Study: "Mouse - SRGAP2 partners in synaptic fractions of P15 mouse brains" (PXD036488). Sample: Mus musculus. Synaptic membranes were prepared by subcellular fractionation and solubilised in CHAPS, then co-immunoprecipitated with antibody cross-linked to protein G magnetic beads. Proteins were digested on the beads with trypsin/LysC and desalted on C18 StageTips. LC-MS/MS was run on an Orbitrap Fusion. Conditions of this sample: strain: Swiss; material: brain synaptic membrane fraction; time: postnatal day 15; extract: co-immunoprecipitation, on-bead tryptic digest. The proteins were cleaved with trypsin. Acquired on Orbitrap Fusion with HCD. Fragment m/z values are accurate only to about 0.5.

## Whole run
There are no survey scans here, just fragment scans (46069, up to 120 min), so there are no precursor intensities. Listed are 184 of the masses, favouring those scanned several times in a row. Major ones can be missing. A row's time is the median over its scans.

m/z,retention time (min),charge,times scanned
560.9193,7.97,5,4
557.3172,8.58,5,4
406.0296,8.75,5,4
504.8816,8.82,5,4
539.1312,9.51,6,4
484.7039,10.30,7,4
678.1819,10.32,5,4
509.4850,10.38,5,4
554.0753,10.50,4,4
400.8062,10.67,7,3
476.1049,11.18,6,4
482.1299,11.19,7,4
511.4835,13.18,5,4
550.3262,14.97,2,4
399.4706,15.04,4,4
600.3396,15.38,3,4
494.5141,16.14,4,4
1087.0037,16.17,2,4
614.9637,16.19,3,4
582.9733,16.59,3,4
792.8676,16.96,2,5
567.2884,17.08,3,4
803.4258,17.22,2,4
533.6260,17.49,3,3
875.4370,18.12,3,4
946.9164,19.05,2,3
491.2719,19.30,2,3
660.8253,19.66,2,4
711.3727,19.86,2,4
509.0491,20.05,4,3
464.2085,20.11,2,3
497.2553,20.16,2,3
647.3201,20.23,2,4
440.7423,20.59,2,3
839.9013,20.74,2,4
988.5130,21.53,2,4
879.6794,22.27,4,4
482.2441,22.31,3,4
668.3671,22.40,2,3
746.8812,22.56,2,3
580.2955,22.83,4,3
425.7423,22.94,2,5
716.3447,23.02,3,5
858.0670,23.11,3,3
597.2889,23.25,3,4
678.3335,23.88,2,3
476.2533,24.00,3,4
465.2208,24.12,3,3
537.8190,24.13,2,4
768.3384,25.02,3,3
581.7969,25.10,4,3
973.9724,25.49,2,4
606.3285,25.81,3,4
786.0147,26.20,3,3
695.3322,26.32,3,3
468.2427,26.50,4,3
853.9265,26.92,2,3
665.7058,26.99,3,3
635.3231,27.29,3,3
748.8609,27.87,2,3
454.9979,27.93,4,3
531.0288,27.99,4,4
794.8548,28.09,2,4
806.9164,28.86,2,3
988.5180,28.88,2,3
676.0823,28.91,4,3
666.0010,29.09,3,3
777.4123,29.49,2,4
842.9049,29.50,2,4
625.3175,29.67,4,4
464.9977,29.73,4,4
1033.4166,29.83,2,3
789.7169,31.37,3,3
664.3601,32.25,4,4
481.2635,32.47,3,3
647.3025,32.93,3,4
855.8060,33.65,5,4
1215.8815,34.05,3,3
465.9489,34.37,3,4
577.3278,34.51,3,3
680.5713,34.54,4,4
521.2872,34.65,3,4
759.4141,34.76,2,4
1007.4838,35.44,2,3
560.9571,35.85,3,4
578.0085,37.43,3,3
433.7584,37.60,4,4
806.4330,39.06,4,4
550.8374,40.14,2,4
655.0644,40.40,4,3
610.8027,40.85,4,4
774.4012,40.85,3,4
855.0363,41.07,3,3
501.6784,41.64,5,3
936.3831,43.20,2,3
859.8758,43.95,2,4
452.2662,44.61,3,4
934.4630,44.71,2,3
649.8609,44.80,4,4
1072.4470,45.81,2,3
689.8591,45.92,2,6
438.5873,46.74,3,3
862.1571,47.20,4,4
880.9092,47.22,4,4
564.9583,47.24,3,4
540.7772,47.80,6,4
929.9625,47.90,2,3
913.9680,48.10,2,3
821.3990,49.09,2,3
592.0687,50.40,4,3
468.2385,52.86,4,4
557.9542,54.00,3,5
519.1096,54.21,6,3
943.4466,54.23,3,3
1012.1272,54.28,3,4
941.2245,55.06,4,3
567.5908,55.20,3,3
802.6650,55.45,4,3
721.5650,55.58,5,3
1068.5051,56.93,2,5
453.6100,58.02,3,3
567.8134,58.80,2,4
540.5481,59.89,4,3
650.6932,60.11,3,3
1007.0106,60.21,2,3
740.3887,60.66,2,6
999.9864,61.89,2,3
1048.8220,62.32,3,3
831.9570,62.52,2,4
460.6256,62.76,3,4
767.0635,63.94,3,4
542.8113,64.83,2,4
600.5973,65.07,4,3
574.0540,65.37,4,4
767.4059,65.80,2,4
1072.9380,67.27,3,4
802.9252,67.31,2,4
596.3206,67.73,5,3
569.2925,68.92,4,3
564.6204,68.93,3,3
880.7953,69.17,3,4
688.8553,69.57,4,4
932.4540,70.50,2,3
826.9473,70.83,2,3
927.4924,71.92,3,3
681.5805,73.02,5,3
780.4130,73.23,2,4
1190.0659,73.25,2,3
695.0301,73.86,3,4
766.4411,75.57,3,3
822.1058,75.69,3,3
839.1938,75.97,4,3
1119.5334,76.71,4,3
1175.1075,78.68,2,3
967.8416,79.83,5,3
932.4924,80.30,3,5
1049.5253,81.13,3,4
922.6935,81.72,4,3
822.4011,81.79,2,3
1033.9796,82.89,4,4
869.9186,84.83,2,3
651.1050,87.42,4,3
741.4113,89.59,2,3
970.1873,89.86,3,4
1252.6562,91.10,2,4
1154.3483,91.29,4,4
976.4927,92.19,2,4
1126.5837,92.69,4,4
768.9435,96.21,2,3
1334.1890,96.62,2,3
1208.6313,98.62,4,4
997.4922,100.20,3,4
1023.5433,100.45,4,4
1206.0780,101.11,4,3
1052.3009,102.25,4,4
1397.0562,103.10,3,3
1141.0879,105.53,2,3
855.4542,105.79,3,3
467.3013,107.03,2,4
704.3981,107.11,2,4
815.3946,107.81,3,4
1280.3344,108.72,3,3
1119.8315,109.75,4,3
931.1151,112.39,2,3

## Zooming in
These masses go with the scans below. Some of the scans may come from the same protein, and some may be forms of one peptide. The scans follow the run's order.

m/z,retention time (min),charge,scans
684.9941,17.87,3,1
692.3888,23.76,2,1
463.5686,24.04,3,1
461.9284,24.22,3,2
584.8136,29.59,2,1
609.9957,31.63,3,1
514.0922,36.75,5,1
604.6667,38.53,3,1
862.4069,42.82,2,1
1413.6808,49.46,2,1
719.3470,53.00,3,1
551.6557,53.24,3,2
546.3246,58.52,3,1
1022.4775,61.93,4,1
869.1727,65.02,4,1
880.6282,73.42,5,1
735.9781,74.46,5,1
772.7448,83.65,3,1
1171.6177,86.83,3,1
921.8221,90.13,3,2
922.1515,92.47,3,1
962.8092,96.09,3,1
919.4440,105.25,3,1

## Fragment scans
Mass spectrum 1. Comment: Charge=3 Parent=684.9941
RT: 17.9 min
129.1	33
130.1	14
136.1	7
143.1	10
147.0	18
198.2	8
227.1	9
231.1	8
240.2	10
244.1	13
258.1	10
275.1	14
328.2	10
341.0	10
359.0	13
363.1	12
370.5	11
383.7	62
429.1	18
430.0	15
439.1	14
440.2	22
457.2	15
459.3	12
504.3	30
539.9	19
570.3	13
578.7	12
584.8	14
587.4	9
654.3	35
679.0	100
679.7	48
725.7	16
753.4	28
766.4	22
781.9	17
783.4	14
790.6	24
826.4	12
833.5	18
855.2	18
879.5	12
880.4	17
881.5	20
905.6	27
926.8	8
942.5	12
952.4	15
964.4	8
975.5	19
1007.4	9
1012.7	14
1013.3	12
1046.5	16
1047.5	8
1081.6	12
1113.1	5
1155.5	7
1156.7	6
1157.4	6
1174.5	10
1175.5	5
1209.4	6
Candidate peptides: {"QDTELQEKEAQVYQSEK": "99%"}
Source protein: Centrosomal protein of 170 kDa (Cep170, Q6A065)
Fragment matches: 129.1 (y1-H2O+), 136.1 (Y immonium), 147.0 (y1+), 244.1 (b2+), 258.1 (y2-H2O+), 363.1 (y3+), 457.2 (b4-NH3+), 654.3 (y5+), 679.0 (precursor-H2O+++), 753.4 (y6+), 790.6 (y13++), 826.4 (b7-H2O+), 855.2 (y14++), 880.4 (b15-H2O++), 881.5 (y7+), 905.6 (y15++), 952.4 (y8+), 1081.6 (y9+), 1155.5 (b10-NH3+), 1156.7 (b10-NH3+ iso1), 1209.4 (y10+)

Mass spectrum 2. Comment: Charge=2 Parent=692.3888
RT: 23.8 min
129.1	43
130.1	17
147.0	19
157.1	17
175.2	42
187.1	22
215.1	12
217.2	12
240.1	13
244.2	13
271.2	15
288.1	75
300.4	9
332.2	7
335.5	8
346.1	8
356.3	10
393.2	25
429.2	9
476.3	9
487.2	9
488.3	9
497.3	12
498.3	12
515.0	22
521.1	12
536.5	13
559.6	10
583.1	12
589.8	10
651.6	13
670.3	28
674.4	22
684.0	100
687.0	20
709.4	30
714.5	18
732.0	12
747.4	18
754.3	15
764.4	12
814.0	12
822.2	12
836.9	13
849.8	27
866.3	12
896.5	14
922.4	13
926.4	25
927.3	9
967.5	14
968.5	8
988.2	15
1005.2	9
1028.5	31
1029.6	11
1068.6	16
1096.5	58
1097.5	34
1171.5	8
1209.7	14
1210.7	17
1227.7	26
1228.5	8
Candidate peptides: {"RQQQELIAELR": "99%"}
Source protein: Formin-like protein 2 (Fmnl2, A2APV2)
Fragment matches: 129.1 (a1+), 157.1 (y1-H2O+), 175.2 (y1+), 271.2 (y2-NH3+), 288.1 (y2+), 488.3 (y4+), 670.3 (b5+), 714.5 (y6+), 896.5 (b7+), 967.5 (b8+), 968.5 (b8+ iso1), 1096.5 (b9+), 1097.5 (b9+ iso1), 1209.7 (b10+), 1210.7 (y10-NH3+), 1227.7 (y10+), 1228.5 (y10+ iso1)

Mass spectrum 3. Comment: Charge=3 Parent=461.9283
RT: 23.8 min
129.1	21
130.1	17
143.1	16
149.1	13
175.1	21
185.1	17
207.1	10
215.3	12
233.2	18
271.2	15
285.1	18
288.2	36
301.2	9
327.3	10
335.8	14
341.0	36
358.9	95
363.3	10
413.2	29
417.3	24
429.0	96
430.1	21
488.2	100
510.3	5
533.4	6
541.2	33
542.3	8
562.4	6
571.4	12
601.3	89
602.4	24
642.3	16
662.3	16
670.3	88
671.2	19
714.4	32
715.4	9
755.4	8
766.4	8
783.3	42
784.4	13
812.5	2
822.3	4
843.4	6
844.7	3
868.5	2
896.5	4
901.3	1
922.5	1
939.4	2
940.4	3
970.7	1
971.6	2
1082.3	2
The same neutral mass as scan 2, in a different charge state and at about the same time. Recurring here: scan 2's b5+, b7+, y1+, y2+, y4+ and y6+.
Candidate peptides: {"RQQQELIAELR": "99%"}
Source protein: Formin-like protein 2 (Fmnl2, A2APV2)
Fragment matches: 129.1 (a1+), 143.1 (b2++), 175.1 (y1+), 207.1 (b3++), 271.2 (y2-NH3+ or b4++), 285.1 (b2+), 288.2 (y2+), 301.2 (y5++), 335.8 (b5++), 413.2 (b3+), 417.3 (y3+), 488.2 (y4+), 541.2 (b4+), 542.3 (b4+ iso1), 601.3 (y5+), 602.4 (y5+ iso1), 670.3 (b5+), 671.2 (b5+ iso1), 714.4 (y6+), 715.4 (y6+ iso1), 766.4 (b6-NH3+), 783.3 (b6+), 784.4 (b6+ iso1), 843.4 (y7+), 868.5 (a7+), 896.5 (b7+), 971.6 (y8+)

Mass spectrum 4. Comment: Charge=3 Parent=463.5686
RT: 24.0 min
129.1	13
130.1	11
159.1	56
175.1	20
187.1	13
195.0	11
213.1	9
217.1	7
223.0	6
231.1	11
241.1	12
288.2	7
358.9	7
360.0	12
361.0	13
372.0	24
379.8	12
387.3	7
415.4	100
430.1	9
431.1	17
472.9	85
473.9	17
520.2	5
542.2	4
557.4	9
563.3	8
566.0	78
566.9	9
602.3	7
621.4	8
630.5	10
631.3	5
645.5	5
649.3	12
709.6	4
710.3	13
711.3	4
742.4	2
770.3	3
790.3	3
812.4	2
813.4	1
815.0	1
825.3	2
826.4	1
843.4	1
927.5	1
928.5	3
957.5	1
Candidate peptides: {"EEWDARQSVIR": "99%"}
Source protein: ADP-ribosylation factor-like protein 6-interacting protein 4 (Arl6ip4, Q9JM93)
Fragment matches: 159.1 (W immonium), 175.1 (y1+), 231.1 (a2+), 241.1 (b2-H2O+), 288.2 (y2+), 379.8 (y6++), 387.3 (y3+), 415.4 (y7++), 472.9 (y8++), 566.0 (y9++), 602.3 (y5+), 621.4 (y10-H2O++), 630.5 (y10++), 770.3 (b6-NH3+)

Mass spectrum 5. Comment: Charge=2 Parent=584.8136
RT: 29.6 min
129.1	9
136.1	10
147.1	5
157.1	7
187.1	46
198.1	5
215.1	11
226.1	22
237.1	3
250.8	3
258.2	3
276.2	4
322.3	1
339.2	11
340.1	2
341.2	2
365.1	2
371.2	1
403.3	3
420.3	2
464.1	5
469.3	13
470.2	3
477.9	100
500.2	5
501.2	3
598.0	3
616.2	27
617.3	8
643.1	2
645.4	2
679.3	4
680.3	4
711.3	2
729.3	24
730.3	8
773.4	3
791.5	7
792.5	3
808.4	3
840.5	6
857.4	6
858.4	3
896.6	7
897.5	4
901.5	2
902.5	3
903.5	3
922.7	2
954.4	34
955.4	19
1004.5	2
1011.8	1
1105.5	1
Candidate peptides: {"TLPQLPNEEK": "95%"}
Source protein: Centrosomal protein of 170 kDa (Cep170, Q6A065)
Fragment matches: 129.1 (y1-H2O+), 147.1 (y1+), 187.1 (a2+), 215.1 (b2+), 258.2 (y2-H2O+), 276.2 (y2+), 477.9 (y8++), 616.2 (y5+), 617.3 (y5+ iso1), 711.3 (y6-H2O+), 729.3 (y6+), 730.3 (y6+ iso1), 857.4 (y7+), 858.4 (y7+ iso1), 954.4 (y8+), 955.4 (y8+ iso1), 1004.5 (b9-H2O+)

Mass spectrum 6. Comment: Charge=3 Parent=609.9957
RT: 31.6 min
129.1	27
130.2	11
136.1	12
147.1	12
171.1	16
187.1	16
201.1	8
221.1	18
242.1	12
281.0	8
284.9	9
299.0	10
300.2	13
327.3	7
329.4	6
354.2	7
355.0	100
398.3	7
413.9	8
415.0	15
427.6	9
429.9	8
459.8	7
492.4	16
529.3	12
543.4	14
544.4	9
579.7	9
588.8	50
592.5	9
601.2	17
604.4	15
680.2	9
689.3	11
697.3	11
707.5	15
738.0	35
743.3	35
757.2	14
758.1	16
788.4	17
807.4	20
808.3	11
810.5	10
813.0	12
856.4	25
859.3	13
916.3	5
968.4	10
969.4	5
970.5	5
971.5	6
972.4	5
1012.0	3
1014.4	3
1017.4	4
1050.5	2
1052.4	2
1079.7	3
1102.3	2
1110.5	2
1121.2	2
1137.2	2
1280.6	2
Candidate peptides: {"RASVDVDLLAPRSPM[+15.9949]GK": "99%"}
Source protein: Phospholipid phosphatase-related protein type 3 (Plppr3, Q7TPB0)
Fragment matches: 129.1 (a1+ or y1-H2O+), 147.1 (y1+), 187.1 (y2-NH3+), 529.3 (b5+), 543.4 (y10++), 601.2 (y11++), 743.3 (b7+), 788.4 (y7+), 813.0 (b15++), 856.4 (b8+), 859.3 (y8+)

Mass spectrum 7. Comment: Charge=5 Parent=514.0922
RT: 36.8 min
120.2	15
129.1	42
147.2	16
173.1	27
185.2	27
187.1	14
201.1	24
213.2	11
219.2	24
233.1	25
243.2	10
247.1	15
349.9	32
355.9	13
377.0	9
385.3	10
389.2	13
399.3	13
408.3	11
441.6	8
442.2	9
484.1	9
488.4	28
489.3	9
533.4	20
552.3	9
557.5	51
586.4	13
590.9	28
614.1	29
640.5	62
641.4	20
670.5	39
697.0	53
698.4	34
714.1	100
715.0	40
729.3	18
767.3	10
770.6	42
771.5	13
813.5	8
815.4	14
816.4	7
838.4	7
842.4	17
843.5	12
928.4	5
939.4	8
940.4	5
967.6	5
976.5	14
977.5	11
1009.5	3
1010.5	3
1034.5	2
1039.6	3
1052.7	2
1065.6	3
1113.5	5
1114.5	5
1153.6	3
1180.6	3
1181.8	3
Candidate peptides: {"MGMAVLVLIVLSILATEAWRSHR": "90%"}
Source protein: Paired-Ig-like receptor A12 (Pira12, E9Q1Z6)
Fragment matches: 399.3 (y3+), 557.5 (y9++), 614.1 (y10++ or b12++), 670.5 (y11++), 714.1 (y12++), 770.6 (y13++), 813.5 (b16++), 815.4 (b8+), 816.4 (b8+ iso1), 928.4 (b9+), 1009.5 (b10-H2O+), 1039.6 (y18++), 1113.5 (y9+), 1180.6 (y21-H2O++)

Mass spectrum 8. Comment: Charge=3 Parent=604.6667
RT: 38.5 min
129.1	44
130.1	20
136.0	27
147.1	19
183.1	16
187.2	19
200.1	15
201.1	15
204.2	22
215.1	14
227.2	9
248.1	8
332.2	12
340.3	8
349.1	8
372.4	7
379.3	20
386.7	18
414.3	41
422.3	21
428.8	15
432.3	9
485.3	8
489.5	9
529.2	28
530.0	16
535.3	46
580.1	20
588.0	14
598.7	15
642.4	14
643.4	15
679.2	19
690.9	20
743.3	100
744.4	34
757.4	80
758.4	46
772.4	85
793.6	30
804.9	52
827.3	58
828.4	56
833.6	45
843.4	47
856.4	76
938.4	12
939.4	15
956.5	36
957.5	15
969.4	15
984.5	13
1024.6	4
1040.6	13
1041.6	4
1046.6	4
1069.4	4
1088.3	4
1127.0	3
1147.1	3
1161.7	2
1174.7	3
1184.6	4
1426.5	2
Relative to scan 6, the neutral mass is about 15.99 Da lighter. Recurring here: that scan's b7+, b8+ and y1+. Moved by the same mass, divided by the ion's charge: that scan's b15++ to 804.9, y7+ to 772.4, y8+ to 843.4, y10++ to 535.3.
Candidate peptides: {"RASVDVDLLAPRSPMGK": "99%"}
Source protein: Phospholipid phosphatase-related protein type 3 (Plppr3, Q7TPB0)
Fragment matches: 129.1 (a1+ or y1-H2O+), 147.1 (y1+), 187.2 (y2-NH3+), 200.1 (a2+), 204.2 (y2+), 372.4 (b7++), 386.7 (y7++), 414.3 (b4+), 422.3 (y8++), 428.8 (b8++ or y12+++), 432.3 (y4+), 485.3 (b9++), 529.2 (b5+ or y15+++), 535.3 (y10++), 598.7 (precursor-H2O+++), 642.4 (y12++), 690.9 (b13++ or y13-H2O++), 743.3 (b7+), 744.4 (b7+ iso1), 772.4 (y7+), 804.9 (b15++), 833.6 (b16++), 843.4 (y8+), 856.4 (b8+), 956.5 (y9+), 957.5 (y9+ iso1), 969.4 (b9+), 1040.6 (b10+), 1041.6 (b10+ iso1), 1184.6 (y11+)

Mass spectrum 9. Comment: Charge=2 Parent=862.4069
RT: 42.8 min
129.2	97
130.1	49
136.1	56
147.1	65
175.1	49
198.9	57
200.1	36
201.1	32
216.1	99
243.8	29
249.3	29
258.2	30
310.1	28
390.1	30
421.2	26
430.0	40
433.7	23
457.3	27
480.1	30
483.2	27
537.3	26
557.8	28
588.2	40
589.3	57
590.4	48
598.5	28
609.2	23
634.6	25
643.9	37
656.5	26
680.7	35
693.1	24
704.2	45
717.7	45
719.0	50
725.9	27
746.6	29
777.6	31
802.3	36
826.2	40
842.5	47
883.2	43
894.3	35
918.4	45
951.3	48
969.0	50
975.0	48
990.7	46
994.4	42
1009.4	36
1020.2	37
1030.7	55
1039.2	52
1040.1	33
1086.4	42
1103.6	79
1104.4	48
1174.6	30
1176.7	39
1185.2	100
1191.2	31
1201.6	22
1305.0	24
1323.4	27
Candidate peptides: unidentified

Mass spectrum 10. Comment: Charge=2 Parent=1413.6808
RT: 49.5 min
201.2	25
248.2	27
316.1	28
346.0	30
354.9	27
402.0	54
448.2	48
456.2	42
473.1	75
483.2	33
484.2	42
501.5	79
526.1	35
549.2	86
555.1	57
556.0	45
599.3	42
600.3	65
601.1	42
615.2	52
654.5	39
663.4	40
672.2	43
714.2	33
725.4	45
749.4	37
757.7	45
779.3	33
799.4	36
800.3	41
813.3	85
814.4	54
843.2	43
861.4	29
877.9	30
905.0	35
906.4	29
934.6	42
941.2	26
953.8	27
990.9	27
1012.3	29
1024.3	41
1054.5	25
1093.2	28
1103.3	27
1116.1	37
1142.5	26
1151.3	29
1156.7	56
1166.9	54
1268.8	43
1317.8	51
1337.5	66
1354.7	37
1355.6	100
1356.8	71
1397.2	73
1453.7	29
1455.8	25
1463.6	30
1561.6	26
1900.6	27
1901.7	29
Candidate peptides: {"ASENVVNVNTTEDVSTTSTQSLTAETK": "99%"}
Source protein: TATA element modulatory factor (Tmf1, B9EKI3)
Fragment matches: 248.2 (y2+), 402.0 (b4+), 448.2 (y4+), 483.2 (b5-H2O+), 484.2 (b5-NH3+), 549.2 (y5+), 600.3 (b6+), 714.2 (b7+), 749.4 (y7+), 813.3 (b8+), 814.4 (b8+ iso1), 1354.7 (y13+), 1355.6 (b13-H2O+), 1453.7 (y14+), 1455.8 (b14-NH3+)

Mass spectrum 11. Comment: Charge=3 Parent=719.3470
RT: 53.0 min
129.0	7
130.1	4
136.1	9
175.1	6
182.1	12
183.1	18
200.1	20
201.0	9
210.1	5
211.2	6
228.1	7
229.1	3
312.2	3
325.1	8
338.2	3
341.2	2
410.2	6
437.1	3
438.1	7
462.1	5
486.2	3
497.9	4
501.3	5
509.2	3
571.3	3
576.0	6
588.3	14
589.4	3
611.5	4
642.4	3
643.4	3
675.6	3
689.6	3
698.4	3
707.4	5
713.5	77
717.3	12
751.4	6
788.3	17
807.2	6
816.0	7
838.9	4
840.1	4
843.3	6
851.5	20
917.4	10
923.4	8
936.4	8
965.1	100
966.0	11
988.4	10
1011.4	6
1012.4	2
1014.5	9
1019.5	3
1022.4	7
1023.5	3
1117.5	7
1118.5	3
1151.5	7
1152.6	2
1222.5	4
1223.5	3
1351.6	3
Candidate peptides: {"QVGGLAEREVEAEAESYYR": "99%"}
Source protein: Phospholipid phosphatase-related protein type 3 (Plppr3, Q7TPB0)
Fragment matches: 136.1 (Y immonium), 175.1 (y1+), 200.1 (a2+), 210.1 (b2-H2O+), 211.2 (b2-NH3+), 228.1 (b2+), 325.1 (b4-NH3+), 338.2 (y2+), 501.3 (y3+), 509.2 (b6-NH3+), 571.3 (y4-NH3+), 588.3 (y4+), 589.4 (y4+ iso1), 713.5 (precursor-H2O+++), 717.3 (y5+), 751.4 (y12++), 788.3 (y6+), 816.0 (y13++), 851.5 (y14++), 917.4 (y7+), 923.4 (b9-NH3+), 936.4 (y16++), 965.1 (y17++), 988.4 (y8+), 1014.5 (y18++), 1117.5 (y9+), 1118.5 (y9+ iso1), 1351.6 (b13-NH3+)

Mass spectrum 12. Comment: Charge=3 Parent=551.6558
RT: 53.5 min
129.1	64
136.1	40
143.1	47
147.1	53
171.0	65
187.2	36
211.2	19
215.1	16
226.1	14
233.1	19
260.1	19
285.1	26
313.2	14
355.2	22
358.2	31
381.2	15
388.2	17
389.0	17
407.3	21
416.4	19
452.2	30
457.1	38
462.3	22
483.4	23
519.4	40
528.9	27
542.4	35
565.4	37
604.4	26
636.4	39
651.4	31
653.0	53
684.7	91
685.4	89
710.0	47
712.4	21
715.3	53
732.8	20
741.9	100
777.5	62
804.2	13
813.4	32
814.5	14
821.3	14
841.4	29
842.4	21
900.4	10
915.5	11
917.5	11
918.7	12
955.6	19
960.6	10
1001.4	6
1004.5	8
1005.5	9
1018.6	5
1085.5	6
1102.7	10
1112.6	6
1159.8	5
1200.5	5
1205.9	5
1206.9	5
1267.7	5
Candidate peptides: {"VANPPRLLQVIAM[+15.9949]SK": "99%"}
Source protein: Phospholipid phosphatase-related protein type 3 (Plppr3, Q7TPB0)
Fragment matches: 129.1 (y1-H2O+), 143.1 (a2+), 147.1 (y1+), 171.0 (b2+), 285.1 (b3+), 381.2 (y3+), 452.2 (y4+), 457.1 (y12+++), 462.3 (b5-NH3+), 565.4 (y5+), 636.4 (y11++), 684.7 (y12++), 741.9 (y13++), 777.5 (y14++), 1018.6 (y9+)

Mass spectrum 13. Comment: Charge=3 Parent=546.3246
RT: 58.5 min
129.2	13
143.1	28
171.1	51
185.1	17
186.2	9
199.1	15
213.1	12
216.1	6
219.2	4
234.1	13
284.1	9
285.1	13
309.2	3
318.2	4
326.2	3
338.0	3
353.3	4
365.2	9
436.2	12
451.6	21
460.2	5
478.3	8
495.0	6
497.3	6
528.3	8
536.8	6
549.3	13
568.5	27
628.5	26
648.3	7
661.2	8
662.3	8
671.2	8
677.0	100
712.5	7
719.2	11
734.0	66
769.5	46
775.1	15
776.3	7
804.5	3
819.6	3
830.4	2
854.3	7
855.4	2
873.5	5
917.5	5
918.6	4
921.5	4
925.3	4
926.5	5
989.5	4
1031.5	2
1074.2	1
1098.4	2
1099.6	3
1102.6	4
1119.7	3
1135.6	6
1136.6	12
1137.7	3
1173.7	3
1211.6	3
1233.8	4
Against scan 12, this peptide measures about 15.99 Da lighter. The peaks in common include scan 12's b2+ and b3+. Moved by the same mass, divided by the ion's charge: scan 12's y3+ to 365.2, y4+ to 436.2, y5+ to 549.3, y11++ to 628.5, y12++ to 677.0.
Candidate peptides: {"VANPPRLLQVIAMSK": "99%"}
Source protein: Phospholipid phosphatase-related protein type 3 (Plppr3, Q7TPB0)
Fragment matches: 129.2 (y1-H2O+), 143.1 (a2+), 171.1 (b2+), 216.1 (y2-H2O+), 234.1 (y2+), 285.1 (b3+), 318.2 (b6++), 365.2 (y3+), 436.2 (y4+), 451.6 (y12+++), 549.3 (y5+), 628.5 (y11++), 648.3 (y6+), 677.0 (y12++), 734.0 (y13++), 769.5 (y14++), 989.5 (b9+)

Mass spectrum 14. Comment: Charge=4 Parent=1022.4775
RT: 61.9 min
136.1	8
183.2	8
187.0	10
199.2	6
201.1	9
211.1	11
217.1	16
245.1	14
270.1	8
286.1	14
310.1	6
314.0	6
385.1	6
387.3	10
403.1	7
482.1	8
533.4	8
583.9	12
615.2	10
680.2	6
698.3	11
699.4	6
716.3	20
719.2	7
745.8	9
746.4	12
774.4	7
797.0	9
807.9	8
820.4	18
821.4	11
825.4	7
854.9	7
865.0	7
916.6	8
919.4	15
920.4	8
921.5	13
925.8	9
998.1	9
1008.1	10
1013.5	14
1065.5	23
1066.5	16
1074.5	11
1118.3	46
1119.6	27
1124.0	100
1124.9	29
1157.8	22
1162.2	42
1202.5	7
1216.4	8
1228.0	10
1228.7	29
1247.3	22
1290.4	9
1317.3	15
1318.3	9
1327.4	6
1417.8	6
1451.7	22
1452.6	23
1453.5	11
Candidate peptides: {"TDEGPDTPSYNRDNSISPESDVDTASTISLVTGETERK selected as M+3": "90%"}
Source protein: Centrosomal protein of 170 kDa (Cep170, Q6A065)
Fragment matches: 136.1 (Y immonium), 199.2 (b2-H2O+), 217.1 (b2+), 286.1 (y2-NH3+), 385.1 (b4-H2O+), 403.1 (b4+), 482.1 (b5-H2O+), 533.4 (y4+), 615.2 (b6+), 698.3 (b7-H2O+), 699.4 (b7-H2O+ iso1), 716.3 (b7+), 745.8 (y21+++), 797.0 (y15++), 820.4 (y7+), 821.4 (y7+ iso1), 825.4 (b15++), 854.9 (y16++), 919.4 (y8+), 920.4 (y8+ iso1), 925.8 (b17++), 1008.1 (y28+++), 1118.3 (y21++), 1119.6 (y10+), 1124.0 (y31+++), 1228.0 (y34+++), 1417.8 (b27-H2O++)

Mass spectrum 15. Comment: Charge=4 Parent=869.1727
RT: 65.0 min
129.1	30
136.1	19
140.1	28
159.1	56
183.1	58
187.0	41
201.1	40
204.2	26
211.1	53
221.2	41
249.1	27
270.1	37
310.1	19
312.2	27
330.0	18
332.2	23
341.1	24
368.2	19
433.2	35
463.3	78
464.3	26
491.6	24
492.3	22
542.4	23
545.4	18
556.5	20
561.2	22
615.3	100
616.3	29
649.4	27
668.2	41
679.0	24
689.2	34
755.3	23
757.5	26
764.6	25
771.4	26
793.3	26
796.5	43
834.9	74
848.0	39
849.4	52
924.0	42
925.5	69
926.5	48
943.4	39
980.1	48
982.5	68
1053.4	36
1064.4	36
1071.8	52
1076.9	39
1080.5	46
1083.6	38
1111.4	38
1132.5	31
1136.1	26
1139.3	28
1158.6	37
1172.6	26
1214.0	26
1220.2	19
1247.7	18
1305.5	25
Candidate peptides: {"SVGDGETVEFDVVEGEKGAEAANVTGPGGVPVQGSK selected as M+1": "70%", "SVGDGETVEFDVVEGEKGAEAAN[+0.9840]VTGPGGVPVQGSK": "15%"}
The extra dalton could be deamidation or an isotope peak.
Source protein: Y-box-binding protein 1 (Ybx1, P62960)
Fragment matches for the first candidate: 129.1 (y1-H2O+), 159.1 (a2+), 187.0 (b2+), 341.1 (b4-H2O+), 463.3 (y10++), 542.4 (y12++), 615.3 (y6+), 616.3 (y6+ iso1), 771.4 (y8+), 925.5 (y10+), 926.5 (y10+ iso1), 943.4 (y29+++), 982.5 (y11+), 1053.4 (b21++), 1083.6 (y12+)

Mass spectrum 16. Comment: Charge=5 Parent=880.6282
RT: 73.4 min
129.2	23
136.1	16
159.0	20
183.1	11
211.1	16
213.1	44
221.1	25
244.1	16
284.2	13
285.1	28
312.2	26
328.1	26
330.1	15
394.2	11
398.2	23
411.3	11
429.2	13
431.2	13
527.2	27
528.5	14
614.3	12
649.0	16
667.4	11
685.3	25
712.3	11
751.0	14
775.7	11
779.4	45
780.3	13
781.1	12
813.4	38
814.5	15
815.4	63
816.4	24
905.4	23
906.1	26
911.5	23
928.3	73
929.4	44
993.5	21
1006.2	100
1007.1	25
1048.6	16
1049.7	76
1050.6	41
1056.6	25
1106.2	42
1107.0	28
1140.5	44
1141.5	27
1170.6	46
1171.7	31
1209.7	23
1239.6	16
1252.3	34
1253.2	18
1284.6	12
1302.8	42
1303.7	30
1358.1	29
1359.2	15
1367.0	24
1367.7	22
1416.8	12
Candidate peptides: {"FHIESAQDPDVGANSVQTYELSPSEHFELDLKPLQENSK": "99%"}
Source protein: Protocadherin alpha C2 (Pcdhac2, Q91Y09)
Fragment matches: 129.2 (y1-H2O+), 136.1 (Y immonium), 285.1 (b2+), 330.1 (y3-H2O+), 398.2 (b3+), 527.2 (b4+), 614.3 (b5+), 649.0 (b12++), 667.4 (b6-H2O+), 685.3 (b6+), 813.4 (b7+), 814.5 (b7+ iso1), 815.4 (y7+), 816.4 (y7+ iso1), 928.3 (b8+), 929.4 (b8+ iso1), 1006.2 (y17++), 1049.7 (y18++), 1056.6 (y9+), 1106.2 (y19++), 1140.5 (b10+), 1141.5 (b10+ iso1), 1170.6 (y20++), 1239.6 (b11+), 1252.3 (y21++), 1284.6 (y11+), 1302.8 (y22++)

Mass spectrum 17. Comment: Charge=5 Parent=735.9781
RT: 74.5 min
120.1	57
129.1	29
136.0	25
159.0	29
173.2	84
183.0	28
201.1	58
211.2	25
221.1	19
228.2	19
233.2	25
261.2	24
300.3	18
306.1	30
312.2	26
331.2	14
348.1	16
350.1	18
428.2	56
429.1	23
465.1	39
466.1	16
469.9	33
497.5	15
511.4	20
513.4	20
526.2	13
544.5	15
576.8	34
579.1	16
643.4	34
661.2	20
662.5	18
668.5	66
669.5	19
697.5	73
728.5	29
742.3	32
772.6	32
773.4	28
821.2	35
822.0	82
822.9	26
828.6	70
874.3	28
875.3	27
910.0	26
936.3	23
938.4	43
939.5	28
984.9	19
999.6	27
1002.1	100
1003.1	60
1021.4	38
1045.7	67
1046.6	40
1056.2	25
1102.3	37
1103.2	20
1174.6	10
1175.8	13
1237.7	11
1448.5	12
Candidate peptides: {"TVVDESENFFSAFLSPSDAHTIQKSPVVSKPPSK": "99%"}
Source protein: TATA element modulatory factor (Tmf1, B9EKI3)
Fragment matches: 120.1 (F immonium), 129.1 (y1-H2O+), 173.2 (a2+), 183.0 (b2-H2O+), 201.1 (b2+), 300.3 (b3+), 331.2 (y3+), 428.2 (y4+), 429.1 (y4+ iso1), 469.9 (y9++), 513.4 (y10++), 526.2 (b5-H2O+), 643.4 (y6+), 668.5 (y19+++), 697.5 (y20+++), 742.3 (y7+), 874.3 (b8+), 910.0 (y17++), 938.4 (y9+), 939.5 (y9+ iso1), 1002.1 (y19++), 1021.4 (b9+), 1045.7 (y20++), 1102.3 (y21++), 1175.8 (y22++)

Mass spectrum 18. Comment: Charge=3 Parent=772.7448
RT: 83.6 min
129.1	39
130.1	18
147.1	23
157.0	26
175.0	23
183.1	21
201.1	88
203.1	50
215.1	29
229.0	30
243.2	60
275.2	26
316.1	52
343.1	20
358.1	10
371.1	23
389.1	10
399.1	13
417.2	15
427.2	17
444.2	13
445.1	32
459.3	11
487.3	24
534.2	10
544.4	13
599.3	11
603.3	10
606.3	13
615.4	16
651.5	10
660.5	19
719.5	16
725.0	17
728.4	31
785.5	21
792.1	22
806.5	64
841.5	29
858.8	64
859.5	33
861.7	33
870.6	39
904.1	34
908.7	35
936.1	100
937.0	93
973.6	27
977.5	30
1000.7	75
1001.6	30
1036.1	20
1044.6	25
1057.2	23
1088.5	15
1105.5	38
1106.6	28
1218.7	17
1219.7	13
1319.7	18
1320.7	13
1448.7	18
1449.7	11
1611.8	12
Candidate peptides: {"DLNTGVFNNQENEILKQIVK": "99%"}
Source protein: Potassium/sodium hyperpolarization-activated cyclic nucleotide-gated channel 1 (Hcn1, O88704)
Fragment matches: 129.1 (y1-H2O+), 147.1 (y1+), 201.1 (a2+), 229.0 (b2+), 343.1 (b3+), 427.2 (b4-NH3+), 444.2 (b4+), 487.3 (y4+), 606.3 (y15+++), 615.4 (y5+), 728.4 (y6+), 785.5 (y13++), 841.5 (y7+), 858.8 (y14++), 908.7 (y15++), 1036.1 (b18++), 1044.6 (y18++)

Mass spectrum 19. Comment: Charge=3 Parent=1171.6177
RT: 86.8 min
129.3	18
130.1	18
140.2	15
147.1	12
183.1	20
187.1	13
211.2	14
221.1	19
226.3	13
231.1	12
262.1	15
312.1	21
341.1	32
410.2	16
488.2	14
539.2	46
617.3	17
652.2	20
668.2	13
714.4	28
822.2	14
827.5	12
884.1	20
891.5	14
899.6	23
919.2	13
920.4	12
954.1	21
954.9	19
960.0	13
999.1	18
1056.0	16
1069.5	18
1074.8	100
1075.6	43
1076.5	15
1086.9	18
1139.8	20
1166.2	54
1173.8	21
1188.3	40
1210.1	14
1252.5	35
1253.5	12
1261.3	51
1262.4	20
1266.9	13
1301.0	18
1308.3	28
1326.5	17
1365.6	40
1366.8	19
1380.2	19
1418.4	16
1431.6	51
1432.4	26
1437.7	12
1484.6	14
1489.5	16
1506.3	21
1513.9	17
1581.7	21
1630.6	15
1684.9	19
Candidate peptides: {"[-17.0265]-QSGPGELPDKFIIPGSPAIISIRQEPANNQIDK": "90%"}
Source protein: Protocadherin alpha C2 (Pcdhac2, Q91Y09) (or a close relative)
Fragment matches: 147.1 (y1+), 262.1 (y2+), 410.2 (b5+), 539.2 (b6+), 617.3 (y5+), 652.2 (b7+), 884.1 (y24+++), 899.6 (y8+), 954.1 (y17++), 1074.8 (y20++), 1086.9 (y30+++), 1252.5 (b12+), 1253.5 (b12+ iso1), 1261.3 (y23++), 1365.6 (b13+), 1431.6 (y26++)

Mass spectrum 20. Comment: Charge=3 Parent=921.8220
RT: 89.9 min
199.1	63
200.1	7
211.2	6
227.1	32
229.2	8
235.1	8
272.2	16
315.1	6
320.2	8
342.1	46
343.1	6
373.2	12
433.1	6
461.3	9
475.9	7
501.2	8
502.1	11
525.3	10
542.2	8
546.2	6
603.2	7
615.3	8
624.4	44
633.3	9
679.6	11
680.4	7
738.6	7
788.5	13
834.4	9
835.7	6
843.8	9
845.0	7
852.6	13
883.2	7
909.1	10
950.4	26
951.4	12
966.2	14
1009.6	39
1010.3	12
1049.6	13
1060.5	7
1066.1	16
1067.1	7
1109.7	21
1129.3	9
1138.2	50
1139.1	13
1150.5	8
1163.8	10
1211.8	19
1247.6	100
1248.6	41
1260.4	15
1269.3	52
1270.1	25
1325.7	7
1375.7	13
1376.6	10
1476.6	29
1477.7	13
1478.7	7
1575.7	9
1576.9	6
Candidate peptides: {"LLDFGSLSNLQVTQPTVGMNFKTPR": "99%"}
Source protein: Small ribosomal subunit protein eS17 (Rps17, P63276)
Fragment matches: 199.1 (a2+), 227.1 (b2+), 272.2 (y2+), 342.1 (b3+), 373.2 (y3+), 461.3 (a4+), 475.9 (y8++), 501.2 (y4+), 525.3 (y9++), 546.2 (b5+), 624.4 (y11++), 633.3 (b6+), 738.6 (y13++), 788.5 (y14++), 852.6 (y15++), 909.1 (y16++), 950.4 (y8+), 951.4 (y8+ iso1), 966.2 (y17++), 1009.6 (y18++), 1049.6 (y9+), 1060.5 (b10+), 1066.1 (y19++), 1109.7 (y20++), 1129.3 (y21-H2O++), 1138.2 (y21++), 1150.5 (y10+), 1211.8 (y22++), 1247.6 (y11+), 1248.6 (y11+ iso1), 1269.3 (y23++), 1325.7 (y24++), 1375.7 (y12+), 1376.6 (y12+ iso1), 1476.6 (y13+), 1477.7 (y13+ iso1), 1575.7 (y14+), 1576.9 (y14+ iso1)

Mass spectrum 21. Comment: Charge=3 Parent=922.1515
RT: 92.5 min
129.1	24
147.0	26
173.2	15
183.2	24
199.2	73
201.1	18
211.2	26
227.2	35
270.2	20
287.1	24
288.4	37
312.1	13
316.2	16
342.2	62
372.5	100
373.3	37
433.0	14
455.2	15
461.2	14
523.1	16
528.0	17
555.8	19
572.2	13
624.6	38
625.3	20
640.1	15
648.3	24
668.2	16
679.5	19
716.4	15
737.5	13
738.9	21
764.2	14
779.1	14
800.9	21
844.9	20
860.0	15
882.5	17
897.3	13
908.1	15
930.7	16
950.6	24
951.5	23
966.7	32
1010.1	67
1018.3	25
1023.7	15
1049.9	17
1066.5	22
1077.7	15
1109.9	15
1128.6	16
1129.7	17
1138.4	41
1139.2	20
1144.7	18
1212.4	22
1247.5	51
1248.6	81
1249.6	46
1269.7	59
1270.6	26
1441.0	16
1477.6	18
Candidate peptides: {"LLDFGSLSNLQVTQPTVGMN[+0.9840]FKTPR": "35%", "LLDFGSLSNLQVTQ[+0.9840]PTVGMNFKTPR": "25%", "LLDFGSLSN[+0.9840]LQVTQPTVGMNFKTPR": "15%", "LLDFGSLSNLQ[+0.9840]VTQPTVGMNFKTPR": "15%"}
The fragments leave the site open.
Source protein: Small ribosomal subunit protein eS17 (Rps17, P63276)
Fragment matches for the first candidate: 199.2 (a2+), 227.2 (b2+), 342.2 (b3+), 648.3 (y5+), 951.5 (y8+), 966.7 (y17++), 1010.1 (y18++), 1066.5 (y19++), 1129.7 (y21-H2O++), 1138.4 (y21++), 1212.4 (y22++), 1247.5 (b23++), 1248.6 (y11+), 1249.6 (y11+ iso1), 1269.7 (y23++), 1477.6 (y13+)

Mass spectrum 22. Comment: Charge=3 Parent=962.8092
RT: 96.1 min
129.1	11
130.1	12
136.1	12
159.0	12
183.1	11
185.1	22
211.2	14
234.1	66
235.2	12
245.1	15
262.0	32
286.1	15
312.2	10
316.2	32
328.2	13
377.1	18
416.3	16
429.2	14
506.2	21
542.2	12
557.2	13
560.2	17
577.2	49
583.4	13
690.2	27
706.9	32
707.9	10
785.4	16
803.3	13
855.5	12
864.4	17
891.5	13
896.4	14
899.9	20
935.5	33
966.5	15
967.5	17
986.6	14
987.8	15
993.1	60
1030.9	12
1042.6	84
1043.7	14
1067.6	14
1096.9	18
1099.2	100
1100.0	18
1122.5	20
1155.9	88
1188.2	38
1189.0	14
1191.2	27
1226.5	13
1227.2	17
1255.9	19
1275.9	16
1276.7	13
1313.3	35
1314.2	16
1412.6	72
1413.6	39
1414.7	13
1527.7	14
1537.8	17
Candidate peptides: {"NFDEAIIVDAASLDPESLYQRTYAGK": "99%"}
Source protein: A-kinase anchor protein 10, mitochondrial (Akap10, O88845)
Fragment matches: 129.1 (y1-H2O+), 130.1 (y1-NH3+), 136.1 (Y immonium), 234.1 (a2+), 262.0 (b2+), 377.1 (b3+), 506.2 (b4+), 560.2 (b5-NH3+), 577.2 (b5+), 690.2 (b6+), 706.9 (y12++), 785.4 (b7-H2O+), 803.3 (b7+), 855.5 (y15-H2O++), 864.4 (y15++), 899.9 (y16++), 935.5 (y17++), 993.1 (y18++), 1042.6 (y19++), 1096.9 (b20++), 1099.2 (y20++), 1155.9 (y21++), 1191.2 (y22++), 1255.9 (y23++), 1313.3 (y24++), 1412.6 (y12+), 1413.6 (y12+ iso1), 1527.7 (y13+)

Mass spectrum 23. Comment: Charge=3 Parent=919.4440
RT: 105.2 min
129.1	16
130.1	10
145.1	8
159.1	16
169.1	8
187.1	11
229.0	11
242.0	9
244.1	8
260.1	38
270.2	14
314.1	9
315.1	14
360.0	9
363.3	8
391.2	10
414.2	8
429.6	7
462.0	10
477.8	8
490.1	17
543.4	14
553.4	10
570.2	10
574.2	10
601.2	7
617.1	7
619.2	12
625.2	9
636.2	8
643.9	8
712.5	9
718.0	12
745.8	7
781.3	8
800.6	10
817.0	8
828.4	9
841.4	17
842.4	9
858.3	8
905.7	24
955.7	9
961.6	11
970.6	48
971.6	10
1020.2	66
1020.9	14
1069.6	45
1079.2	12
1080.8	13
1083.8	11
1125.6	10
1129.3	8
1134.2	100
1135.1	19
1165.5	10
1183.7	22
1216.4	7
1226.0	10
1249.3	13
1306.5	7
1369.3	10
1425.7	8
Candidate peptides: {"SGDMVEVVEEGAEGLWYVRDLTSSK": "90%"}
Source protein: Guanine nucleotide exchange factor DBS (Mcf2l, Q64096)
Fragment matches: 129.1 (y1-H2O+), 145.1 (b2+), 159.1 (W immonium), 242.0 (b3-H2O+), 260.1 (b3+), 391.2 (b4+), 490.1 (b5+), 601.2 (b6-H2O+), 619.2 (b6+), 841.4 (y15++), 905.7 (y8+ or y16++), 961.6 (y17-H2O++), 970.6 (y17++), 1020.2 (y18++), 1069.6 (y19++), 1134.2 (y20++), 1183.7 (y21++), 1249.3 (y22++), 1306.5 (y23++)

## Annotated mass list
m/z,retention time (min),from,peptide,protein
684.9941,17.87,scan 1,QDTELQEKEAQVYQSEK,Cep170
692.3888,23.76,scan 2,RQQQELIAELR,Fmnl2
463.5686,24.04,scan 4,EEWDARQSVIR,Arl6ip4
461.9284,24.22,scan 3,RQQQELIAELR,Fmnl2
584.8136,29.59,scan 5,TLPQLPNEEK,Cep170
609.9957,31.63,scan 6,RASVDVDLLAPRSPM[+15.9949]GK,Plppr3
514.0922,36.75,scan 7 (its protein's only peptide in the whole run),MGMAVLVLIVLSILATEAWRSHR,Pira12 (rests on one peptide)
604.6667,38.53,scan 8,RASVDVDLLAPRSPMGK,Plppr3
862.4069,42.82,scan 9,unknown,-
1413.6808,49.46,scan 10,ASENVVNVNTTEDVSTTSTQSLTAETK,Tmf1
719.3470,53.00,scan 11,QVGGLAEREVEAEAESYYR,Plppr3
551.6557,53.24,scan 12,VANPPRLLQVIAM[+15.9949]SK,Plppr3
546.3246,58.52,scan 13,VANPPRLLQVIAMSK,Plppr3
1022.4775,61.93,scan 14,TDEGPDTPSYNRDNSISPESDVDTASTISLVTGETERK selected as M+3,Cep170
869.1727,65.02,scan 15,SVGDGETVEFDVVEGEKGAEAANVTGPGGVPVQGSK selected as M+1 (uncertain),Ybx1
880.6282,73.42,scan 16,FHIESAQDPDVGANSVQTYELSPSEHFELDLKPLQENSK,Pcdhac2
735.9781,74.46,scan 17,TVVDESENFFSAFLSPSDAHTIQKSPVVSKPPSK,Tmf1
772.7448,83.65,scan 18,DLNTGVFNNQENEILKQIVK,Hcn1
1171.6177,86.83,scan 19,[-17.0265]-QSGPGELPDKFIIPGSPAIISIRQEPANNQIDK,Pcdhac2 (or a close relative)
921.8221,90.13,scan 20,LLDFGSLSNLQVTQPTVGMNFKTPR,Rps17
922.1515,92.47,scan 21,LLDFGSLSNLQVTQPTVGMN[+0.9840]FKTPR (site uncertain),Rps17
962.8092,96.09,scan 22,NFDEAIIVDAASLDPESLYQRTYAGK,Akap10
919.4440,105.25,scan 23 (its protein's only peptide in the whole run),SGDMVEVVEEGAEGLWYVRDLTSSK,Mcf2l (rests on one peptide)

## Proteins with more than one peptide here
- Scans 1, 5 and 14: 3 peptides of Centrosomal protein of 170 kDa (Cep170, Q6A065). These scans cover residues 639-648, 668-684 and 906-943 of its 1588 residues.
- Scans 6, 8, 11, 12 and 13: 3 peptides of Phospholipid phosphatase-related protein type 3 (Plppr3, Q7TPB0). These scans cover residues 349-365, 537-551 and 689-707 of its 716 residues.
- Scans 10 and 17: 2 peptides of TATA element modulatory factor (Tmf1, B9EKI3). These scans cover residues 88-121 and 193-219 of its 1091 residues.
- Scans 16 and 19: 2 peptides of Protocadherin alpha C2 (Pcdhac2, Q91Y09). These scans cover residues 166-204 and 934-966 of its 1006 residues. 1 of the peptides could also come from a close relative.